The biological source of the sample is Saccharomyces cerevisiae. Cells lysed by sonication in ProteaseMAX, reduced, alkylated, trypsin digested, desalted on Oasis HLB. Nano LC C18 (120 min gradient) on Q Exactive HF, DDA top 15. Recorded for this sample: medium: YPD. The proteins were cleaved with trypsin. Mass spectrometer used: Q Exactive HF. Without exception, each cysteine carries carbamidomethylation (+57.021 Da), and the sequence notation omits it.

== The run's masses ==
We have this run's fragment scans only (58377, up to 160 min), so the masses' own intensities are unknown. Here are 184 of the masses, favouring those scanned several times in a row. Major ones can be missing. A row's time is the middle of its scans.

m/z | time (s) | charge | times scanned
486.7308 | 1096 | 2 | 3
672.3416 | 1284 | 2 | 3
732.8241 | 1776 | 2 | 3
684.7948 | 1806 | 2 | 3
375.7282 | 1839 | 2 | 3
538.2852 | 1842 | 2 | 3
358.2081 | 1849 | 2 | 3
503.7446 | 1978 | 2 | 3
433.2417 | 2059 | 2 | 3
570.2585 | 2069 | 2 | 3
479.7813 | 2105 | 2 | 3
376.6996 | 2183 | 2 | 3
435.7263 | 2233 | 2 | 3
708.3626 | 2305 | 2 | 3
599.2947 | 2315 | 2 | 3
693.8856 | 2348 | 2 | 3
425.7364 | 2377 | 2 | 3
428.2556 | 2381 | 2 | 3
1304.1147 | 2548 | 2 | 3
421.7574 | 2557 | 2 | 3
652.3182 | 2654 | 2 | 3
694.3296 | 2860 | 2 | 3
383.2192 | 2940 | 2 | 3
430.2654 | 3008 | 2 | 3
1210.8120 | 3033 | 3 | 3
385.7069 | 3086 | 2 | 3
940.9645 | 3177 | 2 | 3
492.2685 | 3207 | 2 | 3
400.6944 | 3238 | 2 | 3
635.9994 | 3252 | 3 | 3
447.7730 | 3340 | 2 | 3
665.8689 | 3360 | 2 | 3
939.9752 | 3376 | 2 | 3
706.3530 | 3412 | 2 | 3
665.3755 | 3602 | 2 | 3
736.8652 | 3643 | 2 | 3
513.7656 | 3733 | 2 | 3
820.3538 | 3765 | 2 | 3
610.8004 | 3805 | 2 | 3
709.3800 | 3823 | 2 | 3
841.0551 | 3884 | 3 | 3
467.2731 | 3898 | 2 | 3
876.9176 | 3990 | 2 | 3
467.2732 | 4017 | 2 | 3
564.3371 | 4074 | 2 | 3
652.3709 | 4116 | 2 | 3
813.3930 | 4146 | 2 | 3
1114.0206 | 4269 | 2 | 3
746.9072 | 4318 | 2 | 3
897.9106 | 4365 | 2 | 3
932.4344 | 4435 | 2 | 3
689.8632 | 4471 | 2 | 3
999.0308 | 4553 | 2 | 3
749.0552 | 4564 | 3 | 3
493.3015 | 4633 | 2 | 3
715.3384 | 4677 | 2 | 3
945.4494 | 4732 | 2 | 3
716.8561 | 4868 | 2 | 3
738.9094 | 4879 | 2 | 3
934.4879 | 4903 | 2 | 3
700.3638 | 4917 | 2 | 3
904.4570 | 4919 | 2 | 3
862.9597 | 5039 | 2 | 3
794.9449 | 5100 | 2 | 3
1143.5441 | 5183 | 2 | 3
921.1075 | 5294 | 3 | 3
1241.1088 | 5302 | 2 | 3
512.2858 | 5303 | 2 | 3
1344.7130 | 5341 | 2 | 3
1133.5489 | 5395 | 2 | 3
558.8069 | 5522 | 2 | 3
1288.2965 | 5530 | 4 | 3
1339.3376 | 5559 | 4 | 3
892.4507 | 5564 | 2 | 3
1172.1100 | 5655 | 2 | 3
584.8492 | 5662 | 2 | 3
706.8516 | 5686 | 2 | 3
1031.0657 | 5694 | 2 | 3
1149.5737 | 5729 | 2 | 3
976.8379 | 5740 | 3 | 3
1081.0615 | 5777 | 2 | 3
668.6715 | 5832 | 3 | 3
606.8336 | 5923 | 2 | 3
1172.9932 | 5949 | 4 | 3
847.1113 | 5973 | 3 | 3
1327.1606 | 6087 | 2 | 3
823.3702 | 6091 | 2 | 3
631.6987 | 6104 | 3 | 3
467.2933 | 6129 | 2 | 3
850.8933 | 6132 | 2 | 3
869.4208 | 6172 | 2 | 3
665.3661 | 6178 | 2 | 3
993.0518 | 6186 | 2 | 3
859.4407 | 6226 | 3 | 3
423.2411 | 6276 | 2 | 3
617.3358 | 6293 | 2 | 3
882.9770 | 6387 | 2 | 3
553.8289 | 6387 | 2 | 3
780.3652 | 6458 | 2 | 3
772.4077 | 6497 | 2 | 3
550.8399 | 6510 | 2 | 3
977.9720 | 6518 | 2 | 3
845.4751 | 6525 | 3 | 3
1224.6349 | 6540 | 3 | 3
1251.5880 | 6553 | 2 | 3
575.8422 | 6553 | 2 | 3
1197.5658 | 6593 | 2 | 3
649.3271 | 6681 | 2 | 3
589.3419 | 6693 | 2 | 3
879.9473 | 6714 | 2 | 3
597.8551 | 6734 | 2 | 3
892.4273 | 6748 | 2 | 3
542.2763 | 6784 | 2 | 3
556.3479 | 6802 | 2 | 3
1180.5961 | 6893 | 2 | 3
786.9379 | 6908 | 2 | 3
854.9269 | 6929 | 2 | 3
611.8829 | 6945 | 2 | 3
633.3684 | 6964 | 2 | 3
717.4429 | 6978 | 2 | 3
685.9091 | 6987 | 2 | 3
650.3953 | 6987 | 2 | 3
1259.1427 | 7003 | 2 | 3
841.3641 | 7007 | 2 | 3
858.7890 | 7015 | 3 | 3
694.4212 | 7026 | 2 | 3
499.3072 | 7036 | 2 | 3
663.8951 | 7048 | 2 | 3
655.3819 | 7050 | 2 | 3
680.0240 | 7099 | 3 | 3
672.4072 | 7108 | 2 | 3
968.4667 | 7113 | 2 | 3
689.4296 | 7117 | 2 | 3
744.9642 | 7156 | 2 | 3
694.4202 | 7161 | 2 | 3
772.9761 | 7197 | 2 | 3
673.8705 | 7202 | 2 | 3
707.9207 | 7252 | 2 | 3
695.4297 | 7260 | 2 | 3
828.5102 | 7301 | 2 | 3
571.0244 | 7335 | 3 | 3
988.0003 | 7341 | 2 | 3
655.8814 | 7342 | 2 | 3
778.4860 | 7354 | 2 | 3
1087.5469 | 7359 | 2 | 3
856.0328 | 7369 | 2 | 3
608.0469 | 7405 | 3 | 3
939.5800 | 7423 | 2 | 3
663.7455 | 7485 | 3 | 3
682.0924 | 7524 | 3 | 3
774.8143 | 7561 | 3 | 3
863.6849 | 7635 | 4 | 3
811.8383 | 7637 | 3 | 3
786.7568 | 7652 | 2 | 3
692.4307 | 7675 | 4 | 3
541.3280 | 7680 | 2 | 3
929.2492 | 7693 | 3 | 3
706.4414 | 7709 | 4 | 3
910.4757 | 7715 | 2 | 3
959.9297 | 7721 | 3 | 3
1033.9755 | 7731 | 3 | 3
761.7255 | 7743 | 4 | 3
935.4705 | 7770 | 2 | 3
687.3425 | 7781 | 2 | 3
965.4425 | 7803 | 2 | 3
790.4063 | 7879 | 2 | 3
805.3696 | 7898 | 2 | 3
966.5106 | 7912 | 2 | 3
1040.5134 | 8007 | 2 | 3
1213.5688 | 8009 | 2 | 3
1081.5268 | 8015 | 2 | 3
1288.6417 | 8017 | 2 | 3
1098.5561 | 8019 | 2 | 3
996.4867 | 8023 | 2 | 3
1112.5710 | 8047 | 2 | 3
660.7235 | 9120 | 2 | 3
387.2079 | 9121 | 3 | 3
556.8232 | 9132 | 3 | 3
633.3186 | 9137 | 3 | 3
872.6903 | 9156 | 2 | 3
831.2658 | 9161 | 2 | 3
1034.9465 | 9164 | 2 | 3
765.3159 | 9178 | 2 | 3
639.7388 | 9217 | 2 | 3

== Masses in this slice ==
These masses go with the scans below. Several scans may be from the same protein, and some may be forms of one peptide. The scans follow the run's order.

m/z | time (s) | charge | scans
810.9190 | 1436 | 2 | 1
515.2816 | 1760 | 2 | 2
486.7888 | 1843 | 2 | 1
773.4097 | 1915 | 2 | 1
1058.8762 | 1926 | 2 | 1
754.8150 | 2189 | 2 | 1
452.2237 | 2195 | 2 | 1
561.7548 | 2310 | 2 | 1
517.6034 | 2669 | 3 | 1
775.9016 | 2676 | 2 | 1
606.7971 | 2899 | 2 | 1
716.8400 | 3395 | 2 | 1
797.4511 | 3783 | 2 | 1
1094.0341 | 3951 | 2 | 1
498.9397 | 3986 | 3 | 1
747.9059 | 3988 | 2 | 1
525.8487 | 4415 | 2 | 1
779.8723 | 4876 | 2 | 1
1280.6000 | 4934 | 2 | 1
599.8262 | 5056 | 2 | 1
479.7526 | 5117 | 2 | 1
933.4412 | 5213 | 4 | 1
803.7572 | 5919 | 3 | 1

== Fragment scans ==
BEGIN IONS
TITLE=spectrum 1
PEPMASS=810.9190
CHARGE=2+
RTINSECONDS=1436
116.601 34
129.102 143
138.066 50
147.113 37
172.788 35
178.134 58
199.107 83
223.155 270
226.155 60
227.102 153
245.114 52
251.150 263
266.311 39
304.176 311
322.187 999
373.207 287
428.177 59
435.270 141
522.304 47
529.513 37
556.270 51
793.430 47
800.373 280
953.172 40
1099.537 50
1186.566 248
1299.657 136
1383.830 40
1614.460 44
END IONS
Matches:
  ALHISGNKPESNPEK 0.90
Source protein: Inactive metallocarboxypeptidase ECM14 (ECM14, P38836)
Peak identities: 129.102 y1-H2O, 147.113 y1, 199.107 internal PE-CO, 223.155 internal LH-CO, 226.155 internal KP, 227.102 internal PE, 251.150 internal LH, 304.176 b3-H2O, 322.187 b3, 373.207 y3, 428.177 internal PESN, 435.270 b4, 522.304 b5, 556.270 y5-H2O, 800.373 y7, 1099.537 y10, 1186.566 y11, 1299.657 y12

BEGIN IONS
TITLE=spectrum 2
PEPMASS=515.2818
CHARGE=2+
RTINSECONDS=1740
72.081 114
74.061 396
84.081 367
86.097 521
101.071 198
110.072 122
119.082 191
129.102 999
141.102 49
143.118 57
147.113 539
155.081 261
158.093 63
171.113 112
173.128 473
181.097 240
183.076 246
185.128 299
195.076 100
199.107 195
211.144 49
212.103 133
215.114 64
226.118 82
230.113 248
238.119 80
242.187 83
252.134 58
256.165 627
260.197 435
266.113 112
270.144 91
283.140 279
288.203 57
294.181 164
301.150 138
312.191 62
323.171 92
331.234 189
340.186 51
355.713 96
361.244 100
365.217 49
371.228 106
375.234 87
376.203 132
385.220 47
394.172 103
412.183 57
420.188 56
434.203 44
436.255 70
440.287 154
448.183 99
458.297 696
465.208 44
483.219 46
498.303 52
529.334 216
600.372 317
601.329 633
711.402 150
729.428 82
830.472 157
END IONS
Matches:
  EATQAAPTIK 0.99
Source protein: Uncharacterized protein YLR179C (YLR179C, Q06252)
Peak identities: 74.061 immonium T, 84.081 immonium K-NH3, 86.097 immonium L/I, 101.071 immonium Q, 129.102 y1-H2O, 147.113 y1, 183.076 b2-H2O, 242.187 y2-H2O, 252.134 internal APT-H2O, 256.165 y5-H2O++, 260.197 y2, 270.144 internal APT, 283.140 internal ATQ-H2O, 294.181 internal PTI-H2O, 301.150 internal ATQ, 312.191 internal PTI, 355.713 y7-H2O++, 361.244 y3, 412.183 b4-H2O, 440.287 y4-H2O, 458.297 y4, 483.219 b5-H2O, 529.334 y5, 600.372 y6, 711.402 y7-NH3

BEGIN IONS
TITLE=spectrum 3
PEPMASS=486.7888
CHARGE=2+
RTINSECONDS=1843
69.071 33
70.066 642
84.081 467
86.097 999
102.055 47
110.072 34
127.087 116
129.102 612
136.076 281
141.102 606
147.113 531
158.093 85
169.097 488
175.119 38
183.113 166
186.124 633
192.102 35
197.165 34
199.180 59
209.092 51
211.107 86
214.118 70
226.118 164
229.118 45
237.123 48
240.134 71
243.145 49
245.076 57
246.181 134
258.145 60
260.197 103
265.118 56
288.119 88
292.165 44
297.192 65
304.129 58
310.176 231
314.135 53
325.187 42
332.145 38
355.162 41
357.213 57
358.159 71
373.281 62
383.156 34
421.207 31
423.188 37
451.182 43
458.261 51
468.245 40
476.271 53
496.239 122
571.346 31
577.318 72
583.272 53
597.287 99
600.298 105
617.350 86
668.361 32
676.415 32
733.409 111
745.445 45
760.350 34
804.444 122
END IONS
Matches:
  LNKEDIIK 0.98
Source protein: Uncharacterized protein YLR179C (YLR179C, Q06252)
Peak identities: 84.081 immonium K-NH3, 86.097 immonium L/I, 102.055 immonium E, 129.102 y1-H2O, 147.113 y1, 211.107 b2-NH3, 260.197 y2, 358.159 internal EDI, 373.281 y3, 468.245 b4-NH3, 583.272 b5-NH3, 600.298 b5, 617.350 y5, 745.445 y6

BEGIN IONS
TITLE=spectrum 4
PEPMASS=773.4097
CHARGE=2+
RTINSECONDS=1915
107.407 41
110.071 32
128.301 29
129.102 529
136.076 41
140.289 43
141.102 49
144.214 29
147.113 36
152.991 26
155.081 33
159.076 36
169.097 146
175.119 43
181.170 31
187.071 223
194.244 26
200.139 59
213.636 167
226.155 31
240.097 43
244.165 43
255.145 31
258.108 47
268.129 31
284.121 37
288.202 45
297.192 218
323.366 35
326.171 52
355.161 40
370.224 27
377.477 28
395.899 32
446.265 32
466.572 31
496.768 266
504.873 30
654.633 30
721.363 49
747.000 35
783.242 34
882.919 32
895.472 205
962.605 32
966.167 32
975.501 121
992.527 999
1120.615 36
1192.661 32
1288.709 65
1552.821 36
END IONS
Matches:
  DAAPAKPPNQGLNPR 0.99
Source protein: DASH complex subunit DUO1 (DUO1, P53168)
Peak identities: 141.102 internal AP-CO, 159.076 a2, 169.097 internal AP, 175.119 y1, 187.071 b2, 200.139 internal AK, 226.155 internal KP, 240.097 b3-H2O, 255.145 y2-NH3, 258.108 b3, 297.192 internal PAK, 355.161 b4, 496.768 y9++, 895.472 y8, 975.501 y9-NH3, 992.527 y9, 1120.615 y10, 1288.709 y12

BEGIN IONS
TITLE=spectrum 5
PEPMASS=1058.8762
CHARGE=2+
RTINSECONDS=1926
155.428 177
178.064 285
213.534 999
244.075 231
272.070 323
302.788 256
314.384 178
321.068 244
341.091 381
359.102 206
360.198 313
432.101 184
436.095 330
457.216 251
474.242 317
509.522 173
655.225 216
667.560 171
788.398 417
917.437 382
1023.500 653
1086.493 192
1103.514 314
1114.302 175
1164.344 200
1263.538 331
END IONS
Matches:
  ECCCDECGEESNLNANR 0.90
Source protein: Putative ATP-dependent RNA helicase ECM32 (ECM32, P32644)
Peak identities: 272.070 b2-H2O, 360.198 y3, 432.101 b3-H2O, 436.095 internal CCD, 457.216 y4-NH3, 474.242 y4, 788.398 y7, 917.437 y8, 1086.493 y10-NH3, 1103.514 y10, 1263.538 y11

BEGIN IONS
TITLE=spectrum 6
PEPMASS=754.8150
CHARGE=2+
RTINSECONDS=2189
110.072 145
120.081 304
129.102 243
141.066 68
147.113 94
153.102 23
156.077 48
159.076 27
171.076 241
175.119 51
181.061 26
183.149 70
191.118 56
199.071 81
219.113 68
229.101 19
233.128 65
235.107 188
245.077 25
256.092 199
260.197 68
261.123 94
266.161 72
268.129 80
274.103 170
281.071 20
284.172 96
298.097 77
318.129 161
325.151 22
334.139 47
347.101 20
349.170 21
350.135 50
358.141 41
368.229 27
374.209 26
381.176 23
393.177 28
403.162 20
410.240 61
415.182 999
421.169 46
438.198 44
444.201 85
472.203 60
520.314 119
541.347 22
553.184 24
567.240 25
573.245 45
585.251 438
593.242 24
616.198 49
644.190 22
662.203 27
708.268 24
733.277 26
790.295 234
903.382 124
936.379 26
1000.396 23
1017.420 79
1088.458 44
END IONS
Matches:
  ASDFANLGCECHK 0.99
Source protein: Ribulose-phosphate 3-epimerase (RPE1, P46969)
Peak identities: 110.072 immonium H, 120.081 immonium F, 129.102 y1-H2O, 141.066 b2-H2O, 147.113 y1, 159.076 b2, 256.092 b3-H2O, 266.161 y2-H2O, 274.103 b3, 284.172 y2, 334.139 internal DFA, 347.101 internal GCE, 350.135 internal SDF, 393.177 a4, 403.162 b4-H2O, 421.169 b4, 444.201 y3, 573.245 y4, 733.277 y5, 790.295 y6, 903.382 y7, 936.379 b9, 1000.396 y8-NH3, 1017.420 y8, 1088.458 y9

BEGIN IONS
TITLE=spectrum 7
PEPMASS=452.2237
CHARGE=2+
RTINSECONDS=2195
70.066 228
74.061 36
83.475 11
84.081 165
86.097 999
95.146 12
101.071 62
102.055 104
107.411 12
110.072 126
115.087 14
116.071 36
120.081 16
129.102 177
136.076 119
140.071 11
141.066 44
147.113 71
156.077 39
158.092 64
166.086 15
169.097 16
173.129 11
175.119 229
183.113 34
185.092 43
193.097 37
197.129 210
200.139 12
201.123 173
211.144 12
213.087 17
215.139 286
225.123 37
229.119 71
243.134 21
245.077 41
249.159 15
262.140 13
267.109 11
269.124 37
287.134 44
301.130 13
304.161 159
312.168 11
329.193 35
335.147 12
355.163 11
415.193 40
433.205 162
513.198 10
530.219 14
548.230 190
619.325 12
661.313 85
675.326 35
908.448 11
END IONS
Matches:
  ELLDEER 0.95
  EILDEER 0.05
Source protein: Actin cytoskeleton-regulatory complex protein SLA1 (SLA1, P32790) (or a close relative)
Peak identities (top candidate): 86.097 immonium L/I, 102.055 a1, 158.092 y1-NH3, 175.119 y1, 201.123 internal LD-CO, 215.139 a2, 225.123 b2-H2O, 229.119 internal LD, 243.134 b2, 245.077 internal DE, 287.134 y2-NH3, 304.161 y2, 415.193 y3-H2O, 433.205 y3, 530.219 y4-H2O, 548.230 y4, 661.313 y5

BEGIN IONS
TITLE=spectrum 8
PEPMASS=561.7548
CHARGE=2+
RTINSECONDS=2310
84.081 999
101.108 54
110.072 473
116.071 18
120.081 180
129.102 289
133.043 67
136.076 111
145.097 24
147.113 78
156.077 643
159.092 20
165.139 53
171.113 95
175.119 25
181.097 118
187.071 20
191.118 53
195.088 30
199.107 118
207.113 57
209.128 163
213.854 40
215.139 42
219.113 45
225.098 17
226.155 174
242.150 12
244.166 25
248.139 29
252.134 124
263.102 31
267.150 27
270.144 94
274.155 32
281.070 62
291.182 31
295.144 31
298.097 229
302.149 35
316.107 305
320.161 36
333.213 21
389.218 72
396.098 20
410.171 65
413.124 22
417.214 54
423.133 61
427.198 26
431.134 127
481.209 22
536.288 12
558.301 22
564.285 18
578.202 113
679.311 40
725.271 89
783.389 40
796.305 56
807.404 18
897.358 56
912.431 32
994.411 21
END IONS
Matches:
  KPTAFFDCH 0.99
Source protein: Ribulose-phosphate 3-epimerase (RPE1, P46969)
Peak identities: 84.081 immonium K-NH3, 101.108 a1, 110.072 immonium H, 120.081 immonium F, 133.043 immonium C(cam), 156.077 y1, 171.113 internal PT-CO, 181.097 internal PT-H2O, 191.118 internal AF-CO, 199.107 internal PT, 209.128 b2-NH3, 219.113 internal AF, 226.155 b2, 252.134 internal PTA-H2O, 263.102 internal FD, 267.150 internal FF-CO, 270.144 internal PTA, 295.144 internal FF, 298.097 y2-H2O, 302.149 internal TAF-H2O, 316.107 y2, 320.161 internal TAF, 410.171 internal FFD, 413.124 y3-H2O, 417.214 internal PTAF, 423.133 internal FDC, 431.134 y3, 481.209 internal AFFD, 564.285 internal PTAFF, 578.202 y4, 679.311 internal PTAFFD, 725.271 y5, 796.305 y6, 807.404 b7, 897.358 y7, 994.411 y8

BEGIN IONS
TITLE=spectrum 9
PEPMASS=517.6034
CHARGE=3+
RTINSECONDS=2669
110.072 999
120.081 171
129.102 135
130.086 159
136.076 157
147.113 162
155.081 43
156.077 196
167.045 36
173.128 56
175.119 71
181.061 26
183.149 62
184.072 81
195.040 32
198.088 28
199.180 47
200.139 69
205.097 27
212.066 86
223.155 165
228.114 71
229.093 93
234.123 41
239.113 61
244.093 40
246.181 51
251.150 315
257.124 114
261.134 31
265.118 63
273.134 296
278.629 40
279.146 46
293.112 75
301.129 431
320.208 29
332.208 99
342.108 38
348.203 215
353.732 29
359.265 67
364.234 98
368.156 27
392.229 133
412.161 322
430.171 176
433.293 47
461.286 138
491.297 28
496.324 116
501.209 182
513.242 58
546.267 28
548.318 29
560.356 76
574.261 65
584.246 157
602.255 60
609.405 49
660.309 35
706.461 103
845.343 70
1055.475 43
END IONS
Matches:
  HYEATQDPLHLVK 0.99
Source protein: Ribulose-phosphate 3-epimerase (RPE1, P46969)
Peak identities: 110.072 immonium H, 129.102 y1-H2O, 130.086 y1-NH3, 136.076 immonium Y, 147.113 y1, 223.155 internal LH-CO, 244.093 internal QD, 246.181 y2, 251.150 internal LH, 265.118 internal YE-CO, 273.134 a2, 293.112 internal YE, 301.129 b2, 348.203 internal PLH, 353.732 y6++, 359.265 y3, 364.234 internal LHL, 412.161 b3-H2O, 430.171 b3, 461.286 internal PLHL, 496.324 y4, 501.209 b4, 560.356 internal PLHLV, 574.261 a5, 584.246 b5-H2O, 602.255 b5, 609.405 y5, 706.461 y6, 845.343 b7, 1055.475 b9

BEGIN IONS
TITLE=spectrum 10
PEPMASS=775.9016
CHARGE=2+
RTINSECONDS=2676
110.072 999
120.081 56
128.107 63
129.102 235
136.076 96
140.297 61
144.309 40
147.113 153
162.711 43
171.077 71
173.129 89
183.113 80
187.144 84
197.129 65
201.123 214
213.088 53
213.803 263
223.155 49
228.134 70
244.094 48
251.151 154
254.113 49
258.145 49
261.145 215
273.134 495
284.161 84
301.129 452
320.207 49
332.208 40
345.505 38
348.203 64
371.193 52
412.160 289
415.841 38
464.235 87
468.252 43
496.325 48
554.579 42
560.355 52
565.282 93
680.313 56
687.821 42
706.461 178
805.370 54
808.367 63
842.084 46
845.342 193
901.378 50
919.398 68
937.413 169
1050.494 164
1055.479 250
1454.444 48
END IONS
The same neutral mass as scan 9, at another charge and at about the same time. Recurring here: that scan's b2, b7, b9, y1, y4 and y6.
Matches:
  HYEATQDPLHLVK 0.60
  something unlisted 0.40
Source protein: Ribulose-phosphate 3-epimerase (RPE1, P46969), if the peptide is right
Peak identities: 110.072 immonium H, 129.102 y1-H2O, 136.076 immonium Y, 147.113 y1, 213.088 internal DP, 223.155 internal LH-CO, 244.094 internal QD, 251.151 internal LH, 273.134 a2, 301.129 b2, 348.203 internal PLH, 412.160 b3-H2O, 496.325 y4, 560.355 internal PLHLV, 706.461 y6, 845.342 b7, 1055.479 b9

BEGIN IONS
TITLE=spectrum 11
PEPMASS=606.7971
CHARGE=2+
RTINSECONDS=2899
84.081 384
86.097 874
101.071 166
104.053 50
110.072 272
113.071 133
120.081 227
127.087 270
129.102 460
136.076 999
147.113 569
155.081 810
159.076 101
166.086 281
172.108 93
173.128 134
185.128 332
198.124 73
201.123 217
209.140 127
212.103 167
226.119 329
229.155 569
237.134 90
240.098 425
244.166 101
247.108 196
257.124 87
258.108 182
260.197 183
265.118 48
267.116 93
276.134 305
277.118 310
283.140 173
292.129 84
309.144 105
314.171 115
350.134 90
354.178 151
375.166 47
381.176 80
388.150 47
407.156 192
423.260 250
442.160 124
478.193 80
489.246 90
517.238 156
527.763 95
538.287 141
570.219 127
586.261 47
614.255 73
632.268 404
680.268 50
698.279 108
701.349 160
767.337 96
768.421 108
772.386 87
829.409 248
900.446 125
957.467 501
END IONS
Matches:
  GTPGAGAYDYIK 0.99
Source protein: Uncharacterized protein YLR179C (YLR179C, Q06252)
Peak identities: 84.081 immonium K-NH3, 86.097 immonium L/I, 129.102 y1-H2O, 136.076 immonium Y, 147.113 y1, 159.076 b2, 226.119 internal PGA, 257.124 internal GAGA, 260.197 y2, 283.140 internal PGAG, 292.129 internal GAY, 350.134 internal AYD, 354.178 internal PGAGA, 407.156 internal GAYD, 423.260 y3, 442.160 internal YDY, 517.238 internal PGAGAY, 527.763 y10++, 538.287 y4, 701.349 y5, 772.386 y6, 829.409 y7, 900.446 y8, 957.467 y9

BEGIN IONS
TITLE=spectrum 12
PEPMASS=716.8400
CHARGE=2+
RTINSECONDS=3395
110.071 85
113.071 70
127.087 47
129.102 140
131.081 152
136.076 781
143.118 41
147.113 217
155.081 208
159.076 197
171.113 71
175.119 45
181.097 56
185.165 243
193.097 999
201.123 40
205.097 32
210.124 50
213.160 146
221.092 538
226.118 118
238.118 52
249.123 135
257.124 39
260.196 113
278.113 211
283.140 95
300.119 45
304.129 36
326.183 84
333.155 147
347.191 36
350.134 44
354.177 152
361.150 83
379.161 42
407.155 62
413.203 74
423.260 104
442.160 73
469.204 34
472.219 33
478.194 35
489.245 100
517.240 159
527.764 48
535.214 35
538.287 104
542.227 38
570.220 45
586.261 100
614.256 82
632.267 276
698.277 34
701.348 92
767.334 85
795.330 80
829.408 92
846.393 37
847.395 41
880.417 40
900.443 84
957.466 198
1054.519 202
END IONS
Compared with scan 11, this peptide measures about 220.09 Da heavier. The peaks in common include that scan's y2, y3, y4, y5, y7, y8, y9 and y10++. Moved by the same mass: that scan's b2 to 379.161 (b4 here).
Matches:
  GYGTPGAGAYDYIK 0.99
Source protein: Uncharacterized protein YLR179C (YLR179C, Q06252)
Peak identities: 127.087 internal PG-CO, 129.102 y1-H2O, 131.081 internal GT-CO, 136.076 immonium Y, 147.113 y1, 155.081 internal PG, 159.076 internal GT, 193.097 a2, 221.092 b2, 226.118 internal PGA, 257.124 internal GAGA, 260.196 y2, 278.113 b3, 283.140 internal PGAG, 350.134 internal AYD, 354.177 internal PGAGA, 361.150 b4-H2O, 379.161 b4, 407.155 internal GAYD, 423.260 y3, 442.160 internal YDY, 517.240 internal PGAGAY, 527.764 y10++, 538.287 y4, 586.261 b7-H2O, 701.348 y5, 829.408 y7, 900.443 y8, 957.466 y9, 1054.519 y10

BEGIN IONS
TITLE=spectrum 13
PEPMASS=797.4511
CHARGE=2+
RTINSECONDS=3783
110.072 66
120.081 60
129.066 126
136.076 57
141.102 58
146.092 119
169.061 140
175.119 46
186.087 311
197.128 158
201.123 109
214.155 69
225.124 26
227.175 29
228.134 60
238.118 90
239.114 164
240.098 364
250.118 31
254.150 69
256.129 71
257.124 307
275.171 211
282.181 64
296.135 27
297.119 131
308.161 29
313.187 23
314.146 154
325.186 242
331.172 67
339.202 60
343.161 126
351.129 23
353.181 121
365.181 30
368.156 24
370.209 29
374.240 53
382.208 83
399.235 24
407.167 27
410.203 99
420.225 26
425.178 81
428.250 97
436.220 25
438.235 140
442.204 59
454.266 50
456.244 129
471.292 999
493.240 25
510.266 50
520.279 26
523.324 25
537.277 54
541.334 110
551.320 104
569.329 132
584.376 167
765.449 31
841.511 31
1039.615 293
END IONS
Matches:
  GQQQLPTGSILPVQK 0.99
Source protein: Actin cytoskeleton-regulatory complex protein SLA1 (SLA1, P32790)
Peak identities: 169.061 b2-NH3, 186.087 b2, 197.128 internal PV, 201.123 internal SI, 227.175 internal IL, 228.134 internal VQ, 238.118 internal PTG-H2O, 256.129 internal PTG, 257.124 internal QQ, 275.171 y2, 296.135 b3-H2O, 297.119 b3-NH3, 314.146 b3, 325.186 internal PVQ, 339.202 internal QLP, 343.161 internal PTGS, 370.209 internal QQL, 374.240 y3, 425.178 b4-NH3, 442.204 b4, 454.266 y4-NH3, 456.244 internal PTGSI, 471.292 y4, 537.277 b5-H2O, 569.329 internal PTGSIL, 584.376 y5, 841.511 y8, 1039.615 y10

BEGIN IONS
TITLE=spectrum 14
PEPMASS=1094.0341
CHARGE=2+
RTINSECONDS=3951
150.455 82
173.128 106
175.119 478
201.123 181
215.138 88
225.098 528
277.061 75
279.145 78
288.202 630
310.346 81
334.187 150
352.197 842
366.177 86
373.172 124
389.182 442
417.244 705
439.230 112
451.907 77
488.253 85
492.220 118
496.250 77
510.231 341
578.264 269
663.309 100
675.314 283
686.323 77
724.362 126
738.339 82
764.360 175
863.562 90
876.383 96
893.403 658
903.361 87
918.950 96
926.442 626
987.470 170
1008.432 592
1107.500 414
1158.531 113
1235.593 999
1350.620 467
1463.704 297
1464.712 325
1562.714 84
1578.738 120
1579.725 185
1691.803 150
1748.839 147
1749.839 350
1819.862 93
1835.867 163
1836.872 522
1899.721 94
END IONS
Matches:
  TIHSGLDIDKVDETMDEIR 0.99
Source protein: Vacuolar-sorting protein SNF7 (SNF7, P39929)
Peak identities: 175.119 y1, 215.138 b2, 225.098 internal HS, 288.202 y2, 334.187 b3-H2O, 352.197 b3, 373.172 internal SGLD, 417.244 y3, 439.230 b4, 496.250 b5, 663.309 y5, 724.362 b7, 764.360 y6, 876.383 y7-NH3, 893.403 y7, 1008.432 y8, 1107.500 y9, 1235.593 y10, 1350.620 y11, 1463.704 y12, 1464.712 y12 M+1, 1578.738 y13, 1691.803 y14, 1748.839 y15, 1835.867 y16

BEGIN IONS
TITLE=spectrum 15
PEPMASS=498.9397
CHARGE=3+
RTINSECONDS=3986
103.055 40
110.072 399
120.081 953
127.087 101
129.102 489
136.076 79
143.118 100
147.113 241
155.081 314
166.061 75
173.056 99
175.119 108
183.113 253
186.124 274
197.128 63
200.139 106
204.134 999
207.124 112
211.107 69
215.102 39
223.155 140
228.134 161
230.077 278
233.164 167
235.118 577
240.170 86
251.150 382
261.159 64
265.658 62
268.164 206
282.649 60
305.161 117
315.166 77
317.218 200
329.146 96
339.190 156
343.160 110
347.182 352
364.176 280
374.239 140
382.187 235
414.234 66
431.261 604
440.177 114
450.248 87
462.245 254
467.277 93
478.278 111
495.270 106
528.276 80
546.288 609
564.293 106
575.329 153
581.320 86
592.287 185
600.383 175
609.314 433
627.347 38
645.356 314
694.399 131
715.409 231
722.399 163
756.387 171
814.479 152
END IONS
Matches:
  FPHLNIQVDGGLGK 0.99
Source protein: Ribulose-phosphate 3-epimerase (RPE1, P46969)
Peak identities: 110.072 immonium H, 120.081 immonium F, 129.102 y1-H2O, 147.113 y1, 173.056 internal DG, 186.124 y2-H2O, 200.139 internal LN-CO, 204.134 y2, 207.124 internal PH-CO, 215.102 internal VD, 223.155 internal HL-CO, 228.134 internal LN, 230.077 internal DGG, 235.118 internal PH, 251.150 internal HL, 305.161 b5++, 317.218 y3, 329.146 internal VDGG, 343.160 internal QVD, 364.176 b3-H2O, 374.239 y4, 382.187 b3, 414.234 y5-NH3, 431.261 y5, 462.245 internal PHLN, 467.277 a4, 478.278 internal HLNI, 495.270 b4, 528.276 y6-H2O, 546.288 y6, 575.329 internal PHLNI, 581.320 a5, 592.287 b5-NH3, 609.314 b5, 627.347 y7-H2O, 645.356 y7, 694.399 a6, 722.399 b6, 756.387 y8-NH3

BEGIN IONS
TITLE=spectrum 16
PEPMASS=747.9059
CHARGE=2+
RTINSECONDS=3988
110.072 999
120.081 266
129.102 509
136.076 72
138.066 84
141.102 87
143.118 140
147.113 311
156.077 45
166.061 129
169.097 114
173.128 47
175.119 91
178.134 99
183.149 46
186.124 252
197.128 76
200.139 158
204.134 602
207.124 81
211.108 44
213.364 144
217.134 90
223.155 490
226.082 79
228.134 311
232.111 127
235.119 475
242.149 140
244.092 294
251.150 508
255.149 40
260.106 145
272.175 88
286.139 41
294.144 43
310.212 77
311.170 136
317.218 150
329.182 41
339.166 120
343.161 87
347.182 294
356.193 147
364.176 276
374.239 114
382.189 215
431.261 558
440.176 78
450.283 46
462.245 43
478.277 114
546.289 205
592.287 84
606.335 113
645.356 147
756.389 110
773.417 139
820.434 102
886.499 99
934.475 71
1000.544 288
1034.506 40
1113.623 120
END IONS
The same neutral mass as scan 15, in a different charge state and at about the same time. Shared peaks include scan 15's b3, y1, y2, y3, y4, y5, y6 and y7.
Matches:
  FPHLNIQVDGGLGK 0.99
Source protein: Ribulose-phosphate 3-epimerase (RPE1, P46969)
Peak identities: 110.072 immonium H, 120.081 immonium F, 129.102 y1-H2O, 147.113 y1, 186.124 y2-H2O, 200.139 internal LN-CO, 204.134 y2, 207.124 internal PH-CO, 217.134 a2, 223.155 internal HL-CO, 228.134 internal LN, 235.119 internal PH, 242.149 internal IQ, 251.150 internal HL, 317.218 y3, 343.161 internal QVD, 356.193 internal NIQ, 364.176 b3-H2O, 374.239 y4, 382.189 b3, 431.261 y5, 462.245 internal PHLN, 478.277 internal HLNI, 546.289 y6, 592.287 b5-NH3, 645.356 y7, 756.389 y8-NH3, 773.417 y8, 886.499 y9, 1000.544 y10, 1113.623 y11

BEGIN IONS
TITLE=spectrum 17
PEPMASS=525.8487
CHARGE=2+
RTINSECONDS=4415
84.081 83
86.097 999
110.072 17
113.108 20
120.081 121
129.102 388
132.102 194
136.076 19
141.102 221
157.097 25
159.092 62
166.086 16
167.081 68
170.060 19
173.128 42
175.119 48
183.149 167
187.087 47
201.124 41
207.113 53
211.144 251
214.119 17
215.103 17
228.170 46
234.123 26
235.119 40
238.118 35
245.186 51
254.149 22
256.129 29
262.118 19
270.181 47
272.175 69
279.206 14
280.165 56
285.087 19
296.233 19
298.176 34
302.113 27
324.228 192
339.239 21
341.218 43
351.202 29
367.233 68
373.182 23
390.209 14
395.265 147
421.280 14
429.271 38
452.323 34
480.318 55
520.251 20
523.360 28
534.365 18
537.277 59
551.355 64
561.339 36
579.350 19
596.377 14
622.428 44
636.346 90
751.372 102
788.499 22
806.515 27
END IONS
Matches:
  VKPIIAPSIL 0.50
  something unlisted 0.50
Source protein: Ribulose-phosphate 3-epimerase (RPE1, P46969), if the peptide is right
Peak identities: 84.081 immonium K-NH3, 86.097 immonium L/I, 132.102 y1, 211.144 b2-NH3, 228.170 b2, 238.118 internal APS-H2O, 245.186 y2, 256.129 internal APS, 280.165 internal PSI-H2O, 298.176 internal PSI, 324.228 internal PII, 339.239 internal KPI, 395.265 internal PIIA, 421.280 b4-NH3, 429.271 y4, 452.323 internal KPII, 534.365 b5-NH3, 579.350 internal PIIAPS, 622.428 b6, 788.499 b8-H2O, 806.515 b8

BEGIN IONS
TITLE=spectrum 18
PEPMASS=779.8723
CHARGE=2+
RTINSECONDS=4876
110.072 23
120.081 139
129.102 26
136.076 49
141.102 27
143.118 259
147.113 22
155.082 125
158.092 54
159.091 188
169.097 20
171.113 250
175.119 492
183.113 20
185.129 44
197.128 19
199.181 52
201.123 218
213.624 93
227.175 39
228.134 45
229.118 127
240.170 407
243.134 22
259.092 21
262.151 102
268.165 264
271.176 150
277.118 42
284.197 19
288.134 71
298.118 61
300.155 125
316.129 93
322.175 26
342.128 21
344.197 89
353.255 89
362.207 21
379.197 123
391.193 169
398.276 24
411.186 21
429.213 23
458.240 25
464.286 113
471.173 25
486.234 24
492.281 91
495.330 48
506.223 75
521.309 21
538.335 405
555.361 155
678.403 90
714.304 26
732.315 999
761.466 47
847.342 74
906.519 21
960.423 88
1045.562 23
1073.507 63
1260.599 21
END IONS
Matches:
  AVEWLIDPEDESR 0.99
Source protein: LSM complex subunit LSM5 (LSM5, P40089)
Peak identities: 143.118 a2, 158.092 y1-NH3, 159.091 immonium W, 171.113 b2, 175.119 y1, 199.181 internal LI-CO, 201.123 internal VE-CO, 227.175 internal LI, 229.118 internal VE, 262.151 y2, 288.134 internal EW-CO, 298.118 internal EW-H2O, 300.155 b3, 316.129 internal EW, 342.128 internal DPE, 391.193 y3, 429.213 internal EWL, 458.240 a4, 471.173 internal PEDE, 486.234 b4, 506.223 y4, 714.304 y6-H2O, 732.315 y6, 847.342 y7, 960.423 y8, 1073.507 y9

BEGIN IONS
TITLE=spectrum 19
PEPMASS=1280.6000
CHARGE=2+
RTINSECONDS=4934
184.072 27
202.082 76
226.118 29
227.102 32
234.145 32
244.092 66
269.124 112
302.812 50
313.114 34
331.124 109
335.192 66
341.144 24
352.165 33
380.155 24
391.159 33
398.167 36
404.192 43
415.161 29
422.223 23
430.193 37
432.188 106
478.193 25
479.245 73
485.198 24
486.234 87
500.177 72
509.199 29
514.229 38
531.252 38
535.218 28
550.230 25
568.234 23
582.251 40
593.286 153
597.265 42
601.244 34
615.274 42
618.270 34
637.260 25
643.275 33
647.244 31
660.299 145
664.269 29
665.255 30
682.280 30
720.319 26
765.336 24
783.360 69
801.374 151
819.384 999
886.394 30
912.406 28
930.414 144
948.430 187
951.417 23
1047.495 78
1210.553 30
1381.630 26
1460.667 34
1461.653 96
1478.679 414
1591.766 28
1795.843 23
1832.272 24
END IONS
Matches:
  STVSNEFGFIPGNYVEPENGSTSK 0.99
Source protein: Actin cytoskeleton-regulatory complex protein SLA1 (SLA1, P32790)
Peak identities: 184.072 internal SN-H2O, 202.082 internal SN, 227.102 internal EP, 234.145 y2, 244.092 internal NE, 269.124 internal PGN, 313.114 internal SNE-H2O, 331.124 internal SNE, 335.192 y3, 341.144 internal PEN, 352.165 internal FGF, 391.159 internal NEF, 398.167 internal PENG, 422.223 y4, 430.193 internal VSNE, 432.188 internal PGNY, 478.193 internal SNEF, 479.245 y5, 485.198 internal PENGS, 531.252 internal PGNYV, 593.286 y6, 601.244 b6-NH3, 618.270 b6, 660.299 internal PGNYVE, 765.336 b7, 801.374 y8-H2O, 819.384 y8, 930.414 y9-H2O, 948.430 y9, 951.417 b9-H2O, 1047.495 y10, 1210.553 y11, 1381.630 y13, 1460.667 y14-H2O, 1461.653 y14-NH3, 1478.679 y14, 1591.766 y15, 1795.843 y17

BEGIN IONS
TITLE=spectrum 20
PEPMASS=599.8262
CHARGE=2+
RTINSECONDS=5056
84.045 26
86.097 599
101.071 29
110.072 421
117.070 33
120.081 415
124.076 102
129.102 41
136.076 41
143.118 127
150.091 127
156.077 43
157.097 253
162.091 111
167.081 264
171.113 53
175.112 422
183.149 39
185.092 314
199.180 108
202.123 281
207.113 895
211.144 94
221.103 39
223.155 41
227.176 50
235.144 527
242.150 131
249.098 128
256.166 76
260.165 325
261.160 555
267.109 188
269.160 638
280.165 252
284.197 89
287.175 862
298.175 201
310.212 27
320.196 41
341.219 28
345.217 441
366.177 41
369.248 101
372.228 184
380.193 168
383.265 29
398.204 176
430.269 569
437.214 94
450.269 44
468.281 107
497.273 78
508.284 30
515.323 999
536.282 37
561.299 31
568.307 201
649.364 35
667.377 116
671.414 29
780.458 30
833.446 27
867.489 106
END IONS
Matches:
  SFPSLVAVEHL 0.98
Source protein: Inactive metallocarboxypeptidase ECM14 (ECM14, P38836)
Peak identities: 84.045 immonium E-H2O, 86.097 immonium L/I, 110.072 immonium H, 120.081 immonium F, 207.113 a2, 269.160 y2, 280.165 internal PSL-H2O, 284.197 internal LVA, 298.175 internal PSL, 366.177 internal VEH, 380.193 y3-H2O, 383.265 internal LVAV, 398.204 y3, 437.214 internal AVEH, 468.281 internal PSLVA, 497.273 y4, 568.307 y5, 649.364 y6-H2O, 667.377 y6, 780.458 y7, 867.489 y8

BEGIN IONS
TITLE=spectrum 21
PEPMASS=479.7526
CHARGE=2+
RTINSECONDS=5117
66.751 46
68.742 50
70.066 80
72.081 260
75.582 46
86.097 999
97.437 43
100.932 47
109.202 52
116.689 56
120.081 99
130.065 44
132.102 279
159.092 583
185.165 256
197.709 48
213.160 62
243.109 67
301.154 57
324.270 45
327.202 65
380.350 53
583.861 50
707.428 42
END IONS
Matches:
  VINAGADWL 0.25
  something unlisted 0.75
Source protein: Ribulose-phosphate 3-epimerase (RPE1, P46969), if the peptide is right
Peak identities: 72.081 immonium V, 86.097 immonium L/I, 132.102 y1, 159.092 immonium W, 185.165 a2, 213.160 b2, 243.109 internal NAG, 327.202 b3

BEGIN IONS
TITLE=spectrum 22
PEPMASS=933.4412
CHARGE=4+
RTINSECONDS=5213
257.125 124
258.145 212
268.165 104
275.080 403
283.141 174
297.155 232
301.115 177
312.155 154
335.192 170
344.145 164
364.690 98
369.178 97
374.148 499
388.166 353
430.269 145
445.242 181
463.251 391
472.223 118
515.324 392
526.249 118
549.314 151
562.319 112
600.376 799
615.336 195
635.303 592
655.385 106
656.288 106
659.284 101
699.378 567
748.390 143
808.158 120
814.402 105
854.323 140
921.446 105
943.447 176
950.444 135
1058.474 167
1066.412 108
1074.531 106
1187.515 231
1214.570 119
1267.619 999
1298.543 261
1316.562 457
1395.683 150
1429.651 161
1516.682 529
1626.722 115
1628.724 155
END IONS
Matches: no peptide assigned

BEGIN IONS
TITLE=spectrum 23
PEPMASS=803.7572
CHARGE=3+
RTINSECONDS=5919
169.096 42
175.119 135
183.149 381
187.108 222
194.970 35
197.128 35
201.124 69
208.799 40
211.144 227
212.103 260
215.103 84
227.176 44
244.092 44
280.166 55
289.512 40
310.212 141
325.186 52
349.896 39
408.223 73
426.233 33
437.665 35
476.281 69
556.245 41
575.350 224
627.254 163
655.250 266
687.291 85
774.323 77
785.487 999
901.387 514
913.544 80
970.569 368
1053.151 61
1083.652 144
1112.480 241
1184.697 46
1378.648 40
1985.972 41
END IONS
Matches:
  DVMDGHFVPNITLGQPIVTSLR 0.99
Source protein: Ribulose-phosphate 3-epimerase (RPE1, P46969)
Peak identities: 175.119 y1, 183.149 internal PI-CO, 187.108 a2, 197.128 internal VP, 201.124 internal VT, 211.144 internal PI, 212.103 internal PN, 215.103 b2, 310.212 internal PIV, 325.186 internal PNI, 426.233 internal PNIT, 476.281 y4, 575.350 y5, 627.254 a6, 655.250 b6, 785.487 y7, 901.387 b8, 913.544 y8, 970.569 y9, 1083.652 y10, 1112.480 b10, 1184.697 y11

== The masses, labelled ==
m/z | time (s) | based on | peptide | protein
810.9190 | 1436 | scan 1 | ALHISGNKPESNPEK | ECM14
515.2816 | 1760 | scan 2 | EATQAAPTIK | YLR179C
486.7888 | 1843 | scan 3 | LNKEDIIK | YLR179C
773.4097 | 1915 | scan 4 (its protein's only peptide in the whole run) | DAAPAKPPNQGLNPR | DUO1 (rests on one peptide)
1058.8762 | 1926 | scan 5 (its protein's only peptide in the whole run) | ECCCDECGEESNLNANR | ECM32 (rests on one peptide)
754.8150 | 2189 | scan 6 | ASDFANLGCECHK | RPE1
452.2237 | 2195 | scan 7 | ELLDEER | SLA1 (or a close relative)
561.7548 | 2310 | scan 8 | KPTAFFDCH | RPE1
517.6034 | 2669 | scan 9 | HYEATQDPLHLVK | RPE1
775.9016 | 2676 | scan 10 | HYEATQDPLHLVK (uncertain) | RPE1, if the peptide is right
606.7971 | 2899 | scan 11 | GTPGAGAYDYIK | YLR179C
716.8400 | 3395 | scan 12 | GYGTPGAGAYDYIK | YLR179C
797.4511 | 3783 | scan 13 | GQQQLPTGSILPVQK | SLA1
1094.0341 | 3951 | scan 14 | TIHSGLDIDKVDETMDEIR | SNF7
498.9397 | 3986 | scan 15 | FPHLNIQVDGGLGK | RPE1
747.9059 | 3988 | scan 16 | FPHLNIQVDGGLGK | RPE1
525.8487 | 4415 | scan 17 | VKPIIAPSIL (only a guess) | RPE1, if the peptide is right
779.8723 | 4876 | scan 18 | AVEWLIDPEDESR | LSM5
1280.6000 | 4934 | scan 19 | STVSNEFGFIPGNYVEPENGSTSK | SLA1
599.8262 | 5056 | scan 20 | SFPSLVAVEHL | ECM14
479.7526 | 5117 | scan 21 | VINAGADWL (only a guess) | RPE1, if the peptide is right
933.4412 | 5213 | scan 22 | unassigned | -
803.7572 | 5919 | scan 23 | DVMDGHFVPNITLGQPIVTSLR | RPE1

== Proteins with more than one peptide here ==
- Scans 1 and 20: 2 peptides of Inactive metallocarboxypeptidase ECM14 (ECM14, P38836). These scans cover residues 137-147 and 158-172 of its 430 residues.
- Scans 2, 3, 11 and 12: 4 peptides of Uncharacterized protein YLR179C (YLR179C, Q06252). These scans cover residues 9-16, 49-58 and 163-176 of its 201 residues.
- Scans 6, 8, 9, 15, 16 and 23: 5 peptides of Ribulose-phosphate 3-epimerase (RPE1, P46969). These scans cover residues 12-24, 36-57, 72-80, 104-116 and 177-190 of its 238 residues. Scans 10, 17 and 21 may belong here too.
- Scans 7, 13 and 19: 3 peptides of Actin cytoskeleton-regulatory complex protein SLA1 (SLA1, P32790). These scans cover residues 113-136, 606-612 and 969-983 of its 1244 residues. 1 of the peptides could also come from a close relative.